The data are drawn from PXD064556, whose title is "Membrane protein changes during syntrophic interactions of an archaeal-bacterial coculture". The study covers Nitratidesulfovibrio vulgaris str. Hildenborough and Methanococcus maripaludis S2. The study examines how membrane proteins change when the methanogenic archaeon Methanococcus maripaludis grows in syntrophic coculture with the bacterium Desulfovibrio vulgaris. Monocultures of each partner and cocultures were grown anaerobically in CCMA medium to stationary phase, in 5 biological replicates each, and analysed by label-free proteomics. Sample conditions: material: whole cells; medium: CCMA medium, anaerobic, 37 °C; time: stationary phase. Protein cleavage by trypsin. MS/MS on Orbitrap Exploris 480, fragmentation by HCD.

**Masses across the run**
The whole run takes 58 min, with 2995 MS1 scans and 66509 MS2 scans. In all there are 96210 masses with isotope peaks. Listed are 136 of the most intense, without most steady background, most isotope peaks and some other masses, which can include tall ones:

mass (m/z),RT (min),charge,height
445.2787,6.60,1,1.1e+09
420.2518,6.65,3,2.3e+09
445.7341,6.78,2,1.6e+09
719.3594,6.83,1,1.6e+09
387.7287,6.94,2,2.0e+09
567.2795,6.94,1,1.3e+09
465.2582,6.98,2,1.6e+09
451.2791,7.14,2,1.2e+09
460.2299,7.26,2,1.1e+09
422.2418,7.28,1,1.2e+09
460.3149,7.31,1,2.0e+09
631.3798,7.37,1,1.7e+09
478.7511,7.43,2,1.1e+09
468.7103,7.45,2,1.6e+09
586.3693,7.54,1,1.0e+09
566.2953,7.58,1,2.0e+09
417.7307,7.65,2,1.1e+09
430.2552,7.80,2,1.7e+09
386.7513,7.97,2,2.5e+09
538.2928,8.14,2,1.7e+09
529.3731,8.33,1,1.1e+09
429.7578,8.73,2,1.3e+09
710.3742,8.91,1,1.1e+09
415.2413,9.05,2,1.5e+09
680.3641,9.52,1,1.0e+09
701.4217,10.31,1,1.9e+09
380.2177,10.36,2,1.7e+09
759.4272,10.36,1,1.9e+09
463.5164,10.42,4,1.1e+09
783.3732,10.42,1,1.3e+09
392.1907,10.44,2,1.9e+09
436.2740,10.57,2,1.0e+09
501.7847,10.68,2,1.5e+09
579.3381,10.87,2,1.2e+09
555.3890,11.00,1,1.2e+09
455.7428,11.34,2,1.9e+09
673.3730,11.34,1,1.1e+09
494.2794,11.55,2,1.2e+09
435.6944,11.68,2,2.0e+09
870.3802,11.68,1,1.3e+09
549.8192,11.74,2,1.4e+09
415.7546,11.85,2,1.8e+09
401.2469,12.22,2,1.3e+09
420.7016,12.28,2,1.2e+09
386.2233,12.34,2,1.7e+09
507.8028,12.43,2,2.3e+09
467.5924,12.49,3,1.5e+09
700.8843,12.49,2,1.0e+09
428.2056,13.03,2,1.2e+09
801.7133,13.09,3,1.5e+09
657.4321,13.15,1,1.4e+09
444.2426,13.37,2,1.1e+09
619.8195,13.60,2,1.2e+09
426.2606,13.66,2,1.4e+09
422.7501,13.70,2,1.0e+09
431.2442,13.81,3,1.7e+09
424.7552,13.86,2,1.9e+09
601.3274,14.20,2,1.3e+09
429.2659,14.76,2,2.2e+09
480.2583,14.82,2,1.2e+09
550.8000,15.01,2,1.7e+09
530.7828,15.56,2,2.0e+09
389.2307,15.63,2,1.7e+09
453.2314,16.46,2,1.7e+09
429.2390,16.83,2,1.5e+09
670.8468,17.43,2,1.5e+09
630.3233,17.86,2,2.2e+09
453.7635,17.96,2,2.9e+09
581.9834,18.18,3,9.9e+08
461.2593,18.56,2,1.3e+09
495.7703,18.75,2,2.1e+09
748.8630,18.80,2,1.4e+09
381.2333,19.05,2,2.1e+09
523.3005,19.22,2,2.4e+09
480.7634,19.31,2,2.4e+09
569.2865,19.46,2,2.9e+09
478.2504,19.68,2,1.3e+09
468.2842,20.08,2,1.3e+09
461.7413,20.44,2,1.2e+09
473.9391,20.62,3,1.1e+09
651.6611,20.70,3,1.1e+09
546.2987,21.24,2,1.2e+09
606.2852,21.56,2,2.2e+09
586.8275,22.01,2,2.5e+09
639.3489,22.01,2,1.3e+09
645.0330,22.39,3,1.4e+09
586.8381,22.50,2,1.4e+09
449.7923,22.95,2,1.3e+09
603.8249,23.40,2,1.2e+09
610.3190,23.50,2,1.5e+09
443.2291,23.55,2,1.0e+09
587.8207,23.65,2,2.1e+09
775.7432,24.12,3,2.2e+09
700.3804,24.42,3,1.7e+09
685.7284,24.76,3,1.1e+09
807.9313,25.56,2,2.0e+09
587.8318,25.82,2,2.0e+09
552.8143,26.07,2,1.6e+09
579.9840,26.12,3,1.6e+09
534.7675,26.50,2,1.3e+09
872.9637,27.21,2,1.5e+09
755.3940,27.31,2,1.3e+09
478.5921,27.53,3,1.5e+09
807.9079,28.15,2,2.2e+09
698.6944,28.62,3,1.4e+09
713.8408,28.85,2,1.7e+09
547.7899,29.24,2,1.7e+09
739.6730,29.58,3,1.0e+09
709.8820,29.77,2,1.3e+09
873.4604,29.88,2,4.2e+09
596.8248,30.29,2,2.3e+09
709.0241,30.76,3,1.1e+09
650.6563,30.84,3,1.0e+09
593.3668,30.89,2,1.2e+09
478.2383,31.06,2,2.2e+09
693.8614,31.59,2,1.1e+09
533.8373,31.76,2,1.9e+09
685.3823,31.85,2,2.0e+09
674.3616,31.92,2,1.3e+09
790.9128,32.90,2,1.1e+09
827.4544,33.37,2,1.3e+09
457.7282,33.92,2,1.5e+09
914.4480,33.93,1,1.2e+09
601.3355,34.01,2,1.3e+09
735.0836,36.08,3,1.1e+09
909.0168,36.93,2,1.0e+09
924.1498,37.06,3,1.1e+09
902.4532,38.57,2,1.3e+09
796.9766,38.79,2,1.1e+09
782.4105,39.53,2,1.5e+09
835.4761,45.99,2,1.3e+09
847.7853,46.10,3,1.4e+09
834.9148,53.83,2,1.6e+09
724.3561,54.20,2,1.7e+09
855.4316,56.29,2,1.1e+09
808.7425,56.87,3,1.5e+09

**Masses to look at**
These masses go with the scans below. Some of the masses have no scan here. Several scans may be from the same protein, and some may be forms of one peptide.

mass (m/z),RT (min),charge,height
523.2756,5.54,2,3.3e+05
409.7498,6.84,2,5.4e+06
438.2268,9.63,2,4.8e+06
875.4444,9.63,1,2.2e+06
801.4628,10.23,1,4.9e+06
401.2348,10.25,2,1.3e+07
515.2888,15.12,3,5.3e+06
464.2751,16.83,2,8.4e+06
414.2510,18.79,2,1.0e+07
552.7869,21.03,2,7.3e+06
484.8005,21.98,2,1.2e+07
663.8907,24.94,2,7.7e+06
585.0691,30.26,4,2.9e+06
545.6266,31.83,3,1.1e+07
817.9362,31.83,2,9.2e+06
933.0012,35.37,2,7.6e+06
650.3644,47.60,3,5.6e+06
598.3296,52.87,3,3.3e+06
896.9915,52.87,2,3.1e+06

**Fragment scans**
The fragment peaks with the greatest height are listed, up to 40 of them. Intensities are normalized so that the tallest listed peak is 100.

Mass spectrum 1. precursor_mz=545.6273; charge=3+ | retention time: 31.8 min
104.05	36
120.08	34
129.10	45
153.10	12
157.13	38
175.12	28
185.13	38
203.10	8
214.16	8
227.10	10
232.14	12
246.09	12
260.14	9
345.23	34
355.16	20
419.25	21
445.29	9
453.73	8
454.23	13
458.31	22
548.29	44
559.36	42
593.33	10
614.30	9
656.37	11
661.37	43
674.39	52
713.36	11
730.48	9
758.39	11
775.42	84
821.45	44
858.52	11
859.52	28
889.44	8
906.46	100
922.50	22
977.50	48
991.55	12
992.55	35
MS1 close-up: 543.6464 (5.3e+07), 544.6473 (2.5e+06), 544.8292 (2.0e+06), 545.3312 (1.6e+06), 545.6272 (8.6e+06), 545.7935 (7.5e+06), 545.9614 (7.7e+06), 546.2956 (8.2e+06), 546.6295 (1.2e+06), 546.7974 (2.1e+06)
Proposed peptide: MKPEQVTFDTLLGR - high, 99%
From: UDP-N-acetylmuramoyl-L-alanyl-D-glutamate--2,6-diaminopimelate ligase (murE, Q728U3, Nitratidesulfovibrio vulgaris)
Fragment ions:
104.05	36	immonium M
120.08	34	immonium F
129.10	45	?
153.10	12	?
157.13	38	?
175.12	28	y1
185.13	38	?
203.10	8	?
214.16	8	?
227.10	10	?
232.14	12	y2
246.09	12	?
260.14	9	b2
345.23	34	y3
355.16	20	internal PEQ
419.25	21	?
445.29	9	?
453.73	8	?
454.23	13	internal PEQV
458.31	22	y4
548.29	44	?
559.36	42	y5
593.33	10	?
614.30	9	b5
656.37	11	y6-H2O
661.37	43	?
674.39	52	y6
713.36	11	b6
730.48	9	?
758.39	11	?
775.42	84	?
821.45	44	y7
858.52	11	?
859.52	28	?
889.44	8	?
906.46	100	?
922.50	22	y8
977.50	48	?
991.55	12	?
992.55	35	?
Likely co-fragmented peptide: LAMNLELMR/2 at m/z 545.79, with 185.13 is b2, 419.25 is y3, 548.29 is y4, 661.37 is y5, 775.42 is y6, 906.46 is y7, 977.50 is y8

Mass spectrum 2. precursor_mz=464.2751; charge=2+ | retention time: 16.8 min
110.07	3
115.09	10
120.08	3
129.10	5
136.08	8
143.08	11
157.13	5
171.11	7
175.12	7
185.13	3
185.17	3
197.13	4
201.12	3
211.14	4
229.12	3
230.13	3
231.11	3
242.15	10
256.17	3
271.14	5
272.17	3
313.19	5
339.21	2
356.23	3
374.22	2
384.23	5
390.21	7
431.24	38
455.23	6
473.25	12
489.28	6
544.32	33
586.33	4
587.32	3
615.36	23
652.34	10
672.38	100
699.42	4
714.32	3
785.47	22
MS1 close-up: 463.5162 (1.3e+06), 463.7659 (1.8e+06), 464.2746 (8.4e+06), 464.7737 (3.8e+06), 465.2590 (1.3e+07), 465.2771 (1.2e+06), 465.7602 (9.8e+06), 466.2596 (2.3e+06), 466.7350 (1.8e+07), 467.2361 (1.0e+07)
Proposed peptide: AALGALGQAR - high, 99%
From: UDP-N-acetylmuramoyl-L-alanyl-D-glutamate--2,6-diaminopimelate ligase (murE, Q728U3, Nitratidesulfovibrio vulgaris)
Fragment ions:
110.07	3	?
115.09	10	a2
120.08	3	?
129.10	5	?
136.08	8	?
143.08	11	b2
157.13	5	internal AL-CO
171.11	7	internal LG
175.12	7	y1
185.13	3	internal AL
185.17	3	?
197.13	4	?
201.12	3	?
211.14	4	?
229.12	3	?
230.13	3	?
231.11	3	?
242.15	10	internal ALG
256.17	3	b3
271.14	5	?
272.17	3	?
313.19	5	b4
339.21	2	?
356.23	3	a5
374.22	2	y3
384.23	5	b5
390.21	7	?
431.24	38	y4
455.23	6	?
473.25	12	?
489.28	6	?
544.32	33	y5
586.33	4	?
587.32	3	?
615.36	23	y6
652.34	10	?
672.38	100	y7
699.42	4	?
714.32	3	?
785.47	22	y8

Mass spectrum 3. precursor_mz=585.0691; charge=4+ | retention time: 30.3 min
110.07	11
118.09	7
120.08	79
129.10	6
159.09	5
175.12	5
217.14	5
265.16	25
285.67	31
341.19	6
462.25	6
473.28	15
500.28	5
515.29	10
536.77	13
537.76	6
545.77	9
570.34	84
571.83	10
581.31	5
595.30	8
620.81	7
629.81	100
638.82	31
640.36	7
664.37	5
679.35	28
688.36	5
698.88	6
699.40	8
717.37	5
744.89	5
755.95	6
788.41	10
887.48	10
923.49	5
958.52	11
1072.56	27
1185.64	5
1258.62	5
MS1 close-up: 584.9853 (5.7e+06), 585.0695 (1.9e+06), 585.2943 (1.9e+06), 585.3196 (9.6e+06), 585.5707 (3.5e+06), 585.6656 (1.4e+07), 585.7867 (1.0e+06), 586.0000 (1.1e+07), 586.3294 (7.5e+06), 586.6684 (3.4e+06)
Proposed peptide: HGVIFQHPLIQGSPWWIHGK - fairly high, 90%
From: RNA 2'-O-methyl modification protein (NOP5/NOP56) (MMP0596, Q6LZM8, Methanococcus maripaludis)
Fragment ions:
110.07	11	immonium H
118.09	7	?
120.08	79	immonium F
129.10	6	y1-H2O
159.09	5	immonium W
175.12	5	?
217.14	5	?
265.16	25	?
285.67	31	?
341.19	6	y3
462.25	6	y7^2
473.28	15	?
500.28	5	?
515.29	10	b9^2
536.77	13	?
537.76	6	?
545.77	9	?
570.34	84	?
571.83	10	b10^2
581.31	5	?
595.30	8	?
620.81	7	?
629.81	100	?
638.82	31	?
640.36	7	y5
664.37	5	b12^2
679.35	28	?
688.36	5	?
698.88	6	b13-H2O^2
699.40	8	?
717.37	5	?
744.89	5	?
755.95	6	?
788.41	10	?
887.48	10	?
923.49	5	y7
958.52	11	?
1072.56	27	?
1185.64	5	?
1258.62	5	?
Likely co-fragmented peptide: FGVIHYAVANIPGAVAR/3 at m/z 585.67, with 175.12 is y1, 473.28 is y5, 570.34 is y6, 717.37 is b6, 788.41 is b7, 887.48 is b8, 958.52 is b9, 1072.56 is b10, 1185.64 is b11

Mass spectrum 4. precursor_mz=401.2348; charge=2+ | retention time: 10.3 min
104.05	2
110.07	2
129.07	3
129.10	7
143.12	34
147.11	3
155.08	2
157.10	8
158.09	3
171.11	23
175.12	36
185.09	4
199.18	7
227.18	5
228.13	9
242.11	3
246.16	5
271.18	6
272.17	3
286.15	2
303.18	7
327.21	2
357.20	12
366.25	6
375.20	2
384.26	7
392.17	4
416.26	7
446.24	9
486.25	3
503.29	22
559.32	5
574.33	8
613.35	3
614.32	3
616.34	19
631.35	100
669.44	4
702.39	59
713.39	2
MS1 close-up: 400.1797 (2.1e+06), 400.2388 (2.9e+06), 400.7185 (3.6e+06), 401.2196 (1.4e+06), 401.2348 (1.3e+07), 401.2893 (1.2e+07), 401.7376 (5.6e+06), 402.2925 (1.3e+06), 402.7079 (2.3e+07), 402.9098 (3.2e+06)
Proposed peptide: VAGASLGAR - high, 99%
From: RNA 2'-O-methyl modification protein (NOP5/NOP56) (MMP0596, Q6LZM8, Methanococcus maripaludis)
Fragment ions:
104.05	2	?
110.07	2	?
129.07	3	internal AG
129.10	7	?
143.12	34	a2
147.11	3	?
155.08	2	?
157.10	8	?
158.09	3	y1-NH3
171.11	23	b2
175.12	36	y1
185.09	4	?
199.18	7	?
227.18	5	?
228.13	9	b3
242.11	3	?
246.16	5	y2
271.18	6	?
272.17	3	?
286.15	2	y3-NH3
303.18	7	y3
327.21	2	?
357.20	12	?
366.25	6	?
375.20	2	?
384.26	7	?
392.17	4	?
416.26	7	y4
446.24	9	?
486.25	3	?
503.29	22	y5
559.32	5	?
574.33	8	y6
613.35	3	y7-H2O
614.32	3	y7-NH3
616.34	19	?
631.35	100	y7
669.44	4	?
702.39	59	y8
713.39	2	?
Likely co-fragmented peptide: SPGLAEAR/2 at m/z 400.72, with 185.09 is b2, 242.11 is b3, 375.20 is y3, 446.24 is y4, 559.32 is y5, 616.34 is y6

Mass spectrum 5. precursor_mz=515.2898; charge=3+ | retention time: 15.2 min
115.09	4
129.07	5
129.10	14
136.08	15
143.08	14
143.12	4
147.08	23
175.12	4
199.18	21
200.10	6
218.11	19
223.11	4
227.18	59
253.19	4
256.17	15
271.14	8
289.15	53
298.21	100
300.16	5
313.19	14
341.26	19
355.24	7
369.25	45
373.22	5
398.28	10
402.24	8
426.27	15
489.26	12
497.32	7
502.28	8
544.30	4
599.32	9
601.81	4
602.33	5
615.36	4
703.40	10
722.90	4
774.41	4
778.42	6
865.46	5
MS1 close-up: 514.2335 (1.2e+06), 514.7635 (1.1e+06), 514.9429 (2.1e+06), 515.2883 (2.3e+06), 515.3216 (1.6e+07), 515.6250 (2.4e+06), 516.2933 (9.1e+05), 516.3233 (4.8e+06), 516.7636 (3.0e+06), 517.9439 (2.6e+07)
Proposed peptide: VAEIKEKFPEPTR - fairly high, 90%
From: RNA 2'-O-methyl modification protein (NOP5/NOP56) (MMP0596, Q6LZM8, Methanococcus maripaludis)
Fragment ions:
115.09	4	?
129.07	5	?
129.10	14	?
136.08	15	?
143.08	14	?
143.12	4	a2
147.08	23	?
175.12	4	y1
199.18	21	?
200.10	6	?
218.11	19	?
223.11	4	?
227.18	59	?
253.19	4	?
256.17	15	?
271.14	8	?
289.15	53	?
298.21	100	?
300.16	5	b3
313.19	14	?
341.26	19	?
355.24	7	?
369.25	45	?
373.22	5	y3
398.28	10	?
402.24	8	?
426.27	15	?
489.26	12	?
497.32	7	?
502.28	8	?
544.30	4	?
599.32	9	y5
601.81	4	?
602.33	5	?
615.36	4	?
703.40	10	?
722.90	4	y12^2
774.41	4	?
778.42	6	?
865.46	5	?

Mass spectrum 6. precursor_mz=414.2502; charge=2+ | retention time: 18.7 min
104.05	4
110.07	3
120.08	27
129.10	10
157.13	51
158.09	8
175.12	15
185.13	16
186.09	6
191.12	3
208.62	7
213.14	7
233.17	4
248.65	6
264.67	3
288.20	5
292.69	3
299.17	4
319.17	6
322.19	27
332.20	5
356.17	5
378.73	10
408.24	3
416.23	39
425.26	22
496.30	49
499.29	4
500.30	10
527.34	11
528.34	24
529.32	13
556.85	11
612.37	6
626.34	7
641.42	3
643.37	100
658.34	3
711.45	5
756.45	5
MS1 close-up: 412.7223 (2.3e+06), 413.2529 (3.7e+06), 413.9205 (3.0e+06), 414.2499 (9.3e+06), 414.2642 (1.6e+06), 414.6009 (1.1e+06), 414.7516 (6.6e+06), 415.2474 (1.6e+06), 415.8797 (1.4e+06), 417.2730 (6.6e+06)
Proposed peptide: ALFAHLR - high, 99%
From: RNA 2'-O-methyl modification protein (NOP5/NOP56) (MMP0596, Q6LZM8, Methanococcus maripaludis)
Fragment ions:
104.05	4	?
110.07	3	immonium H
120.08	27	immonium F
129.10	10	?
157.13	51	a2
158.09	8	y1-NH3
175.12	15	y1
185.13	16	b2
186.09	6	?
191.12	3	?
208.62	7	?
213.14	7	?
233.17	4	?
248.65	6	y4^2
264.67	3	?
288.20	5	y2
292.69	3	?
299.17	4	?
319.17	6	?
322.19	27	y5^2
332.20	5	b3
356.17	5	internal FAH
378.73	10	y6^2
408.24	3	y3-NH3
416.23	39	?
425.26	22	y3
496.30	49	y4
499.29	4	?
500.30	10	?
527.34	11	?
528.34	24	?
529.32	13	?
556.85	11	?
612.37	6	?
626.34	7	y5-NH3
641.42	3	?
643.37	100	y5
658.34	3	?
711.45	5	?
756.45	5	y6
Likely co-fragmented peptide: LKEQIVLPSGR/3 at m/z 413.92, with 319.17 is y3, 416.23 is y4, 499.29 is b4, 529.32 is y5, 612.37 is b5, 711.45 is b6

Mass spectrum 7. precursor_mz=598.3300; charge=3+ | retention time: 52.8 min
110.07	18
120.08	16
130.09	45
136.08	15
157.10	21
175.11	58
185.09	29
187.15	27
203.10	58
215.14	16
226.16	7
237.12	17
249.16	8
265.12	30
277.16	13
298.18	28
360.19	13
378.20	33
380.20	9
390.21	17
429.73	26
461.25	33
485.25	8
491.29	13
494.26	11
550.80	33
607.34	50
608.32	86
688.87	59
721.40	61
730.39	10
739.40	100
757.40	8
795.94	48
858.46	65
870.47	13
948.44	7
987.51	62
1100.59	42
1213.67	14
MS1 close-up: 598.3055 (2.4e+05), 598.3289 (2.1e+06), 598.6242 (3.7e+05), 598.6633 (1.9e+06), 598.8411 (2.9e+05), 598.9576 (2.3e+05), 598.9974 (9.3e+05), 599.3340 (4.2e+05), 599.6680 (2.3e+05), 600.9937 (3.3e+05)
Proposed peptide: TTITYLLEHLFASAGR - high, 99%
From: UDP-N-acetylmuramoyl-L-alanyl-D-glutamate--2,6-diaminopimelate ligase (murE, Q728U3, Nitratidesulfovibrio vulgaris)
Fragment ions:
110.07	18	immonium H
120.08	16	immonium F
130.09	45	?
136.08	15	immonium Y
157.10	21	?
175.11	58	a2
185.09	29	b2-H2O
187.15	27	internal TI-CO
203.10	58	b2
215.14	16	internal TI
226.16	7	?
237.12	17	internal TY-CO
249.16	8	internal YL-CO
265.12	30	internal TY
277.16	13	internal YL
298.18	28	b3-H2O
360.19	13	internal ITY-H2O
378.20	33	internal ITY
380.20	9	internal LEH
390.21	17	y4
429.73	26	y8^2
461.25	33	y5
485.25	8	y9-H2O^2
491.29	13	internal ITYL
494.26	11	y9^2
550.80	33	y10^2
607.34	50	y11^2
608.32	86	y6
688.87	59	y12^2
721.40	61	y7
730.39	10	y13-H2O^2
739.40	100	y13^2
757.40	8	?
795.94	48	y14^2
858.46	65	y8
870.47	13	?
948.44	7	?
987.51	62	y9
1100.59	42	y10
1213.67	14	y11

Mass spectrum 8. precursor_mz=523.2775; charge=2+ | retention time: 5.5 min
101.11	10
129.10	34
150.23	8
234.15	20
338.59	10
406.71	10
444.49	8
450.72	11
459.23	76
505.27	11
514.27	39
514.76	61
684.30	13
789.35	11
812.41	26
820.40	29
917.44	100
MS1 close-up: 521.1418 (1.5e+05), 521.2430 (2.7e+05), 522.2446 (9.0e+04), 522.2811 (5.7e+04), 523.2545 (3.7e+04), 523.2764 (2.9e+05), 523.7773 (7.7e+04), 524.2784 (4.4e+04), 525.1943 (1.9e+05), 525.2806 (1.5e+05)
Proposed peptide: KPSGNRGDSK - medium, 75%
From: RNA 2'-O-methyl modification protein (NOP5/NOP56) (MMP0596, Q6LZM8, Methanococcus maripaludis), if the peptide is right
Fragment ions:
101.11	10	a1
129.10	34	y1-H2O
150.23	8	?
234.15	20	y2
338.59	10	?
406.71	10	b8^2
444.49	8	?
450.72	11	y9-NH3^2
459.23	76	y9^2
505.27	11	?
514.27	39	p-H2O^2
514.76	61	p-NH3^2
684.30	13	?
789.35	11	?
812.41	26	b8
820.40	29	y8
917.44	100	y9

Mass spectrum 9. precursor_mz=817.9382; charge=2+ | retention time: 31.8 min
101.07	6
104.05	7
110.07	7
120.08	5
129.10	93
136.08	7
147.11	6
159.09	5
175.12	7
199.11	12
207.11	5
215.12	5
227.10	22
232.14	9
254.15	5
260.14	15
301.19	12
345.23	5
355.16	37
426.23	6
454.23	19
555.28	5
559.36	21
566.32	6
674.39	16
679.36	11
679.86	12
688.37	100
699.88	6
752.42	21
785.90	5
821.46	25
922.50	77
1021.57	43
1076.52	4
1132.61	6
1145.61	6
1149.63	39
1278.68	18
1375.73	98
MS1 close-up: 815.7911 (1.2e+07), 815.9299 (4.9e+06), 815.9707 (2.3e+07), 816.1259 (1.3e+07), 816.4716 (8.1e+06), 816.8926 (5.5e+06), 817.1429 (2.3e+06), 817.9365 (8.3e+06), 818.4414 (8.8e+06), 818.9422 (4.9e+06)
The same neutral mass as scan 1, in a different charge state and at about the same time. The peaks in common include that scan's b2, y1, y2, y3, y5, y6, y7 and y8.
Proposed peptide: MKPEQVTFDTLLGR - high, 99%
From: UDP-N-acetylmuramoyl-L-alanyl-D-glutamate--2,6-diaminopimelate ligase (murE, Q728U3, Nitratidesulfovibrio vulgaris)
Fragment ions:
101.07	6	immonium Q
104.05	7	immonium M
110.07	7	?
120.08	5	immonium F
129.10	93	?
136.08	7	?
147.11	6	?
159.09	5	?
175.12	7	y1
199.11	12	internal PE-CO
207.11	5	?
215.12	5	?
227.10	22	internal PE
232.14	9	y2
254.15	5	?
260.14	15	b2
301.19	12	?
345.23	5	y3
355.16	37	internal PEQ
426.23	6	?
454.23	19	internal PEQV
555.28	5	internal PEQVT
559.36	21	y5
566.32	6	y10-H2O^2
674.39	16	y6
679.36	11	y12-H2O^2
679.86	12	y12-NH3^2
688.37	100	y12^2
699.88	6	?
752.42	21	y13^2
785.90	5	?
821.46	25	y7
922.50	77	y8
1021.57	43	y9
1076.52	4	b9
1132.61	6	y10-NH3
1145.61	6	?
1149.63	39	y10
1278.68	18	y11
1375.73	98	y12

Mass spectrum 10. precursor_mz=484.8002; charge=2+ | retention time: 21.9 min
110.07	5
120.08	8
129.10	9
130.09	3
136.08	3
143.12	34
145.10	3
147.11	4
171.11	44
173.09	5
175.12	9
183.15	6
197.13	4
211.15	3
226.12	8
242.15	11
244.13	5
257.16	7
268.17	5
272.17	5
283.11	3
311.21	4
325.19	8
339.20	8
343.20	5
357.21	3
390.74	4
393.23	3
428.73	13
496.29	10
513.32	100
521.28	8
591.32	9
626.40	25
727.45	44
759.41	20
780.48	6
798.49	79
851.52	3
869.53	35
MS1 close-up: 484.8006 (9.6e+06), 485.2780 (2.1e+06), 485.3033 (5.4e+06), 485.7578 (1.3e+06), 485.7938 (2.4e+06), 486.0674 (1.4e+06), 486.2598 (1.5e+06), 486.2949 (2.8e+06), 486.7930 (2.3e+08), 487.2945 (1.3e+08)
Proposed peptide: VAATLPQIR - high, 99%
From: UDP-N-acetylmuramoyl-L-alanyl-D-glutamate--2,6-diaminopimelate ligase (murE, Q728U3, Nitratidesulfovibrio vulgaris)
Fragment ions:
110.07	5	?
120.08	8	?
129.10	9	?
130.09	3	?
136.08	3	?
143.12	34	a2
145.10	3	internal AT-CO
147.11	4	?
171.11	44	b2
173.09	5	internal AT
175.12	9	y1
183.15	6	internal LP-CO
197.13	4	?
211.15	3	internal LP
226.12	8	internal PQ
242.15	11	b3
244.13	5	internal AAT
257.16	7	y4^2
268.17	5	?
272.17	5	?
283.11	3	?
311.21	4	?
325.19	8	b4-H2O
339.20	8	internal LPQ
343.20	5	b4
357.21	3	internal AATL
390.74	4	y7-H2O^2
393.23	3	?
428.73	13	?
496.29	10	y4-NH3
513.32	100	y4
521.28	8	?
591.32	9	?
626.40	25	y5
727.45	44	y6
759.41	20	?
780.48	6	y7-H2O
798.49	79	y7
851.52	3	y8-H2O
869.53	35	y8

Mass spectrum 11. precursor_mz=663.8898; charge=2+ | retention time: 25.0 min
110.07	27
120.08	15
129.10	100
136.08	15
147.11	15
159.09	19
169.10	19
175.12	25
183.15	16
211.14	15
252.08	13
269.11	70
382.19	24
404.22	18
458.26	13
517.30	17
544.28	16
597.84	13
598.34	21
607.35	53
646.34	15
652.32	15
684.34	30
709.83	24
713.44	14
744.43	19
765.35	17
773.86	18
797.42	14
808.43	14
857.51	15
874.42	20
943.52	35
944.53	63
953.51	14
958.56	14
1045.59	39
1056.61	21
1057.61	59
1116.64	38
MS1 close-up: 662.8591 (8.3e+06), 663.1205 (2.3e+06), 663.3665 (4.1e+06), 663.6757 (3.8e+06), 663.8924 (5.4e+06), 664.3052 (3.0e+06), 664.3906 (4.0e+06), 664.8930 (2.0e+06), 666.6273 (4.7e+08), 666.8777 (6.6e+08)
Proposed peptide: LPASTIQVIGAEK - high, 99%
From: RNA 2'-O-methyl modification protein (NOP5/NOP56) (MMP0596, Q6LZM8, Methanococcus maripaludis)
Fragment ions:
110.07	27	?
120.08	15	?
129.10	100	y1-H2O
136.08	15	?
147.11	15	y1
159.09	19	?
169.10	19	?
175.12	25	?
183.15	16	a2
211.14	15	b2
252.08	13	?
269.11	70	?
382.19	24	?
404.22	18	y4
458.26	13	?
517.30	17	y5
544.28	16	?
597.84	13	?
598.34	21	y12-H2O^2
607.35	53	y12^2
646.34	15	?
652.32	15	?
684.34	30	?
709.83	24	?
713.44	14	?
744.43	19	y7
765.35	17	?
773.86	18	?
797.42	14	?
808.43	14	?
857.51	15	y8
874.42	20	?
943.52	35	?
944.53	63	?
953.51	14	?
958.56	14	y9
1045.59	39	y10
1056.61	21	?
1057.61	59	?
1116.64	38	y11
Likely co-fragmented peptide: MHITETGLPGLR/2 at m/z 662.86, with 175.12 is y1, 269.11 is b2, 382.19 is b3, 713.44 is y7, 943.52 is y9, 1056.61 is y10

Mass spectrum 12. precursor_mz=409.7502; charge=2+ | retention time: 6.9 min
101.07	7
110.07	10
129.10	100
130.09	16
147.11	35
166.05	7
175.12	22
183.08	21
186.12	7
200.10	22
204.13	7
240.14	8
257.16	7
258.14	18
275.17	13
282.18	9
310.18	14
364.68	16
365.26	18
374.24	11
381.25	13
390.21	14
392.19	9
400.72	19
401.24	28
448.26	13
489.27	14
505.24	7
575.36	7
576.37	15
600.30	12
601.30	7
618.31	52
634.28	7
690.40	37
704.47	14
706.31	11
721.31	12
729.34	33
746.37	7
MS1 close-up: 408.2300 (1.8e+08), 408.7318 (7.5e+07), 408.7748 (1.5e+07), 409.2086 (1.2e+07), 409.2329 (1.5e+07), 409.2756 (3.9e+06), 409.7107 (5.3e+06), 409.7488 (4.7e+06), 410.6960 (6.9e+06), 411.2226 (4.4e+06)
Proposed peptide: KGGKPFGK - high, 99%
From: RNA 2'-O-methyl modification protein (NOP5/NOP56) (MMP0596, Q6LZM8, Methanococcus maripaludis)
Fragment ions:
101.07	7	?
110.07	10	?
129.10	100	y1-H2O
130.09	16	y1-NH3
147.11	35	y1
166.05	7	?
175.12	22	?
183.08	21	?
186.12	7	b2
200.10	22	?
204.13	7	y2
240.14	8	?
257.16	7	?
258.14	18	?
275.17	13	?
282.18	9	?
310.18	14	?
364.68	16	?
365.26	18	?
374.24	11	?
381.25	13	?
390.21	14	?
392.19	9	?
400.72	19	?
401.24	28	p-NH3^2
448.26	13	y4
489.27	14	?
505.24	7	?
575.36	7	?
576.37	15	?
600.30	12	?
601.30	7	?
618.31	52	?
634.28	7	?
690.40	37	y7
704.47	14	?
706.31	11	?
721.31	12	?
729.34	33	?
746.37	7	?

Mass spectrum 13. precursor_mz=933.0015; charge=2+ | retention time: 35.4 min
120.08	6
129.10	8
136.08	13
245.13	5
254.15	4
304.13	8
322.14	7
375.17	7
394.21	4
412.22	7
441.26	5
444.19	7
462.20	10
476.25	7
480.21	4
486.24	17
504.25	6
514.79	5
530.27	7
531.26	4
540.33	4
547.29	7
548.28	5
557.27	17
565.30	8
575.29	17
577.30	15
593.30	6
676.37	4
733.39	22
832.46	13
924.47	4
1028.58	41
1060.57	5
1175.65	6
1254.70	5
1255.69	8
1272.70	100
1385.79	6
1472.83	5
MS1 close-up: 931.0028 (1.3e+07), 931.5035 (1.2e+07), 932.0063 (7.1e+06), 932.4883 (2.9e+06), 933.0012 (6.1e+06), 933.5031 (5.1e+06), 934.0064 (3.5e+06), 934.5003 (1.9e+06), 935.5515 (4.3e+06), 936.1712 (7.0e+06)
Proposed peptide: YGTASLPFPVVGVTGTNGK - high, 99%
From: UDP-N-acetylmuramoyl-L-alanyl-D-glutamate--2,6-diaminopimelate ligase (murE, Q728U3, Nitratidesulfovibrio vulgaris)
Fragment ions:
120.08	6	immonium F
129.10	8	y1-H2O
136.08	13	immonium Y
245.13	5	internal PF
254.15	4	?
304.13	8	b3-H2O
322.14	7	b3
375.17	7	b4-H2O
394.21	4	?
412.22	7	?
441.26	5	?
444.19	7	?
462.20	10	b5-H2O
476.25	7	y5
480.21	4	b5
486.24	17	?
504.25	6	?
514.79	5	y11^2
530.27	7	?
531.26	4	?
540.33	4	?
547.29	7	?
548.28	5	?
557.27	17	?
565.30	8	a6
575.29	17	b6-H2O
577.30	15	y6
593.30	6	b6
676.37	4	y7
733.39	22	y8
832.46	13	y9
924.47	4	?
1028.58	41	y11
1060.57	5	?
1175.65	6	y12
1254.70	5	y13-H2O
1255.69	8	y13-NH3
1272.70	100	y13
1385.79	6	y14
1472.83	5	?

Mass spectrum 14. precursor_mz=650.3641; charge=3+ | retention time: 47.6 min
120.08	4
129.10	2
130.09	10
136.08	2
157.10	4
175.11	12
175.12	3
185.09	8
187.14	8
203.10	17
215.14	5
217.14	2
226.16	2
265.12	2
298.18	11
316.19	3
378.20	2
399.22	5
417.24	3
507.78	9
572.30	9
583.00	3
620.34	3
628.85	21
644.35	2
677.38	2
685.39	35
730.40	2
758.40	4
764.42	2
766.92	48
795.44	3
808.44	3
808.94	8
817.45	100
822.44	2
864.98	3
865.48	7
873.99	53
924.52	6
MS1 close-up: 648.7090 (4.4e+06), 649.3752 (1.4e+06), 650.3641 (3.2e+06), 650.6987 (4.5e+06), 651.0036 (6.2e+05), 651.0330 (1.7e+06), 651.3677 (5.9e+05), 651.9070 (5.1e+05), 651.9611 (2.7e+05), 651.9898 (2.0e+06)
Compared with scan 7, the neutral mass is about 156.10 Da heavier. The peaks in common include that scan's b2. Moved by the same mass, divided by the ion's charge: that scan's y6 to 764.42 (y7 here), y8^2 to 507.78 (y9^2 here), y9^2 to 572.30 (y10^2 here), y10^2 to 628.85 (y11^2 here), y11^2 to 685.39 (y12^2 here).
Proposed peptide: TTITYLLEHLFASAGRR - high, 99%
From: UDP-N-acetylmuramoyl-L-alanyl-D-glutamate--2,6-diaminopimelate ligase (murE, Q728U3, Nitratidesulfovibrio vulgaris)
Fragment ions:
120.08	4	immonium F
129.10	2	?
130.09	10	?
136.08	2	immonium Y
157.10	4	?
175.11	12	a2
175.12	3	?
185.09	8	b2-H2O
187.14	8	internal TI-CO
203.10	17	b2
215.14	5	internal TI
217.14	2	?
226.16	2	?
265.12	2	internal TY
298.18	11	b3-H2O
316.19	3	b3
378.20	2	internal ITY
399.22	5	b4-H2O
417.24	3	b4
507.78	9	y9^2
572.30	9	y10^2
583.00	3	y15^3
620.34	3	y11-NH3^2
628.85	21	y11^2
644.35	2	p-H2O^3
677.38	2	?
685.39	35	y12^2
730.40	2	?
758.40	4	?
764.42	2	y7
766.92	48	y13^2
795.44	3	?
808.44	3	y14-H2O^2
808.94	8	y14-NH3^2
817.45	100	y14^2
822.44	2	?
864.98	3	y15-H2O^2
865.48	7	y15-NH3^2
873.99	53	y15^2
924.52	6	y16^2

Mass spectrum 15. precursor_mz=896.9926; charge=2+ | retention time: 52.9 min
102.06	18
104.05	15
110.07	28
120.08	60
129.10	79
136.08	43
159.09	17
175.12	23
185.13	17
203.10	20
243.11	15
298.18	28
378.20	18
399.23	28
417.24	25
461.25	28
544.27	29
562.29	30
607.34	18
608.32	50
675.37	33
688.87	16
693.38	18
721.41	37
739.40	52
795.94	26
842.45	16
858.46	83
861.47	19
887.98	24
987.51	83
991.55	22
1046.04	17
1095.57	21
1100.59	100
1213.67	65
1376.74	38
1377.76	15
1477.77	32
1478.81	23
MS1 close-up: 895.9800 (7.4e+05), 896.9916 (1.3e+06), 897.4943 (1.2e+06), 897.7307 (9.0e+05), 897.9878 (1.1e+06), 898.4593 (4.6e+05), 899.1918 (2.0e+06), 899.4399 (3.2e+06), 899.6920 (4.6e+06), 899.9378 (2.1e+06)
The same neutral mass as scan 7, at another charge and at about the same time. The peaks in common include that scan's y8, y9, y10, y11, y11^2, y12^2, y13^2 and y14^2.
Proposed peptide: TTITYLLEHLFASAGR - high, 99%
From: UDP-N-acetylmuramoyl-L-alanyl-D-glutamate--2,6-diaminopimelate ligase (murE, Q728U3, Nitratidesulfovibrio vulgaris)
Fragment ions:
102.06	18	immonium E
104.05	15	?
110.07	28	immonium H
120.08	60	immonium F
129.10	79	?
136.08	43	immonium Y
159.09	17	?
175.12	23	y1
185.13	17	?
203.10	20	b2
243.11	15	?
298.18	28	b3-H2O
378.20	18	internal ITY
399.23	28	b4-H2O
417.24	25	b4
461.25	28	y5
544.27	29	?
562.29	30	b5-H2O
607.34	18	y11^2
608.32	50	y6
675.37	33	b6-H2O
688.87	16	y12^2
693.38	18	b6
721.41	37	y7
739.40	52	y13^2
795.94	26	y14^2
842.45	16	?
858.46	83	y8
861.47	19	?
887.98	24	p-H2O^2
987.51	83	y9
991.55	22	?
1046.04	17	?
1095.57	21	?
1100.59	100	y10
1213.67	65	y11
1376.74	38	y12
1377.76	15	?
1477.77	32	y13
1478.81	23	?

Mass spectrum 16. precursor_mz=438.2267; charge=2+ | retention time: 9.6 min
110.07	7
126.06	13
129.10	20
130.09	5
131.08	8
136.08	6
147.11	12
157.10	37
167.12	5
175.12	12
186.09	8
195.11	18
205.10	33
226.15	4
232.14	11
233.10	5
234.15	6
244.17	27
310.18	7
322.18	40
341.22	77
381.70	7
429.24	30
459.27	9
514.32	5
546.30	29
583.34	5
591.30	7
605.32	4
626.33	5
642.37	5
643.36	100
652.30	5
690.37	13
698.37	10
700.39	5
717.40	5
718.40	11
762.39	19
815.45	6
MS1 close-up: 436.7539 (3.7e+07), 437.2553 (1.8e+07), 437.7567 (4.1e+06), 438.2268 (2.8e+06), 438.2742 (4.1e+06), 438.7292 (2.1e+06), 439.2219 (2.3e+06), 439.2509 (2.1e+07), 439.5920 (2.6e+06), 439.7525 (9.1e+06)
Proposed peptide: TMPSNVAR - high, 98%
From: RNA 2'-O-methyl modification protein (NOP5/NOP56) (MMP0596, Q6LZM8, Methanococcus maripaludis)
Fragment ions:
110.07	7	?
126.06	13	?
129.10	20	?
130.09	5	?
131.08	8	?
136.08	6	?
147.11	12	?
157.10	37	?
167.12	5	?
175.12	12	y1
186.09	8	?
195.11	18	?
205.10	33	a2
226.15	4	?
232.14	11	?
233.10	5	b2
234.15	6	?
244.17	27	?
310.18	7	?
322.18	40	y6^2
341.22	77	?
381.70	7	?
429.24	30	?
459.27	9	y4
514.32	5	?
546.30	29	y5
583.34	5	?
591.30	7	?
605.32	4	?
626.33	5	y6-NH3
642.37	5	?
643.36	100	y6
652.30	5	?
690.37	13	?
698.37	10	?
700.39	5	?
717.40	5	?
718.40	11	?
762.39	19	?
815.45	6	?

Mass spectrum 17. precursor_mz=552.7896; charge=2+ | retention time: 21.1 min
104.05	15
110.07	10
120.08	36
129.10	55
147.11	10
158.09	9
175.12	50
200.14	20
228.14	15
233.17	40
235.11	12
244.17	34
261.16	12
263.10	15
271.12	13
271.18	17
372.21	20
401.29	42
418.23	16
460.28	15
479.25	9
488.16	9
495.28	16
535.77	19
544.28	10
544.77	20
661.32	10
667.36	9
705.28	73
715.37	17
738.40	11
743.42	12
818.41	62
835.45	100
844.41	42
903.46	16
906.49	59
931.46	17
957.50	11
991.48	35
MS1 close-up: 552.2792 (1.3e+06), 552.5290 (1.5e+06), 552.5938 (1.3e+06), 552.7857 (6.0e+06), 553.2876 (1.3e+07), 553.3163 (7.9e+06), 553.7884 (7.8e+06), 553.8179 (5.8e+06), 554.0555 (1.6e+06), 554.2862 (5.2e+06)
Proposed peptide: IFENEDIPK - fairly high, 90%
From: RNA 2'-O-methyl modification protein (NOP5/NOP56) (MMP0596, Q6LZM8, Methanococcus maripaludis)
Fragment ions:
104.05	15	?
110.07	10	?
120.08	36	immonium F
129.10	55	y1-H2O
147.11	10	y1
158.09	9	?
175.12	50	?
200.14	20	?
228.14	15	?
233.17	40	a2
235.11	12	?
244.17	34	y2
261.16	12	b2
263.10	15	?
271.12	13	?
271.18	17	?
372.21	20	?
401.29	42	?
418.23	16	?
460.28	15	?
479.25	9	?
488.16	9	internal ENED
495.28	16	?
535.77	19	?
544.28	10	p-NH3^2
544.77	20	?
661.32	10	?
667.36	9	?
705.28	73	?
715.37	17	y6
738.40	11	?
743.42	12	?
818.41	62	?
835.45	100	?
844.41	42	y7
903.46	16	?
906.49	59	?
931.46	17	?
957.50	11	?
991.48	35	y8
Likely co-fragmented peptide: AKAPAMLFTR/2 at m/z 553.32, with 175.12 is y1, 200.14 is b2, 271.18 is b3, 667.36 is y5, 738.40 is y6, 835.45 is y7, 906.49 is y8

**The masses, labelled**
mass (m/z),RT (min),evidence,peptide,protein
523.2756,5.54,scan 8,KPSGNRGDSK (uncertain),"RNA 2'-O-methyl modification protein (NOP5/NOP56) (Q6LZM8), if the peptide is right"
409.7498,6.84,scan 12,KGGKPFGK,RNA 2'-O-methyl modification protein (NOP5/NOP56) (Q6LZM8)
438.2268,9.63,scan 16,TMPSNVAR,RNA 2'-O-methyl modification protein (NOP5/NOP56) (Q6LZM8)
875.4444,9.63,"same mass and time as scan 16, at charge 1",TMPSNVAR,RNA 2'-O-methyl modification protein (NOP5/NOP56) (Q6LZM8)
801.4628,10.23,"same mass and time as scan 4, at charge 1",VAGASLGAR,RNA 2'-O-methyl modification protein (NOP5/NOP56) (Q6LZM8)
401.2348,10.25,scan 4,VAGASLGAR,RNA 2'-O-methyl modification protein (NOP5/NOP56) (Q6LZM8)
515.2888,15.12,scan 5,VAEIKEKFPEPTR,RNA 2'-O-methyl modification protein (NOP5/NOP56) (Q6LZM8)
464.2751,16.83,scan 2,AALGALGQAR,murE
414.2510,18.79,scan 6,ALFAHLR,RNA 2'-O-methyl modification protein (NOP5/NOP56) (Q6LZM8)
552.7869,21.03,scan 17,IFENEDIPK,RNA 2'-O-methyl modification protein (NOP5/NOP56) (Q6LZM8)
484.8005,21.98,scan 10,VAATLPQIR,murE
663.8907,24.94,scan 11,LPASTIQVIGAEK,RNA 2'-O-methyl modification protein (NOP5/NOP56) (Q6LZM8)
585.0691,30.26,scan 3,HGVIFQHPLIQGSPWWIHGK,RNA 2'-O-methyl modification protein (NOP5/NOP56) (Q6LZM8)
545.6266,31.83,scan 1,MKPEQVTFDTLLGR,murE
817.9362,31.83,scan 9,MKPEQVTFDTLLGR,murE
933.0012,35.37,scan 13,YGTASLPFPVVGVTGTNGK,murE
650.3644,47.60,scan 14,TTITYLLEHLFASAGRR,murE
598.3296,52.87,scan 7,TTITYLLEHLFASAGR,murE
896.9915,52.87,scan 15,TTITYLLEHLFASAGR,murE

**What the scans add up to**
- Scans 1, 2, 7, 9, 10, 13, 14 and 15: 6 peptides of UDP-N-acetylmuramoyl-L-alanyl-D-glutamate--2,6-diaminopimelate ligase (murE, Q728U3, Nitratidesulfovibrio vulgaris). These scans cover residues 1-23 and 85-130 of its 486 residues.
- Scans 3, 4, 5, 6, 11, 12, 16 and 17: 8 peptides of RNA 2'-O-methyl modification protein (NOP5/NOP56) (MMP0596, Q6LZM8, Methanococcus maripaludis). These scans cover residues 33-41, 193-200, 257-265, 279-298, 306-325, 359-371 and 409-416 of its 476 residues. Scan 8 may belong here too.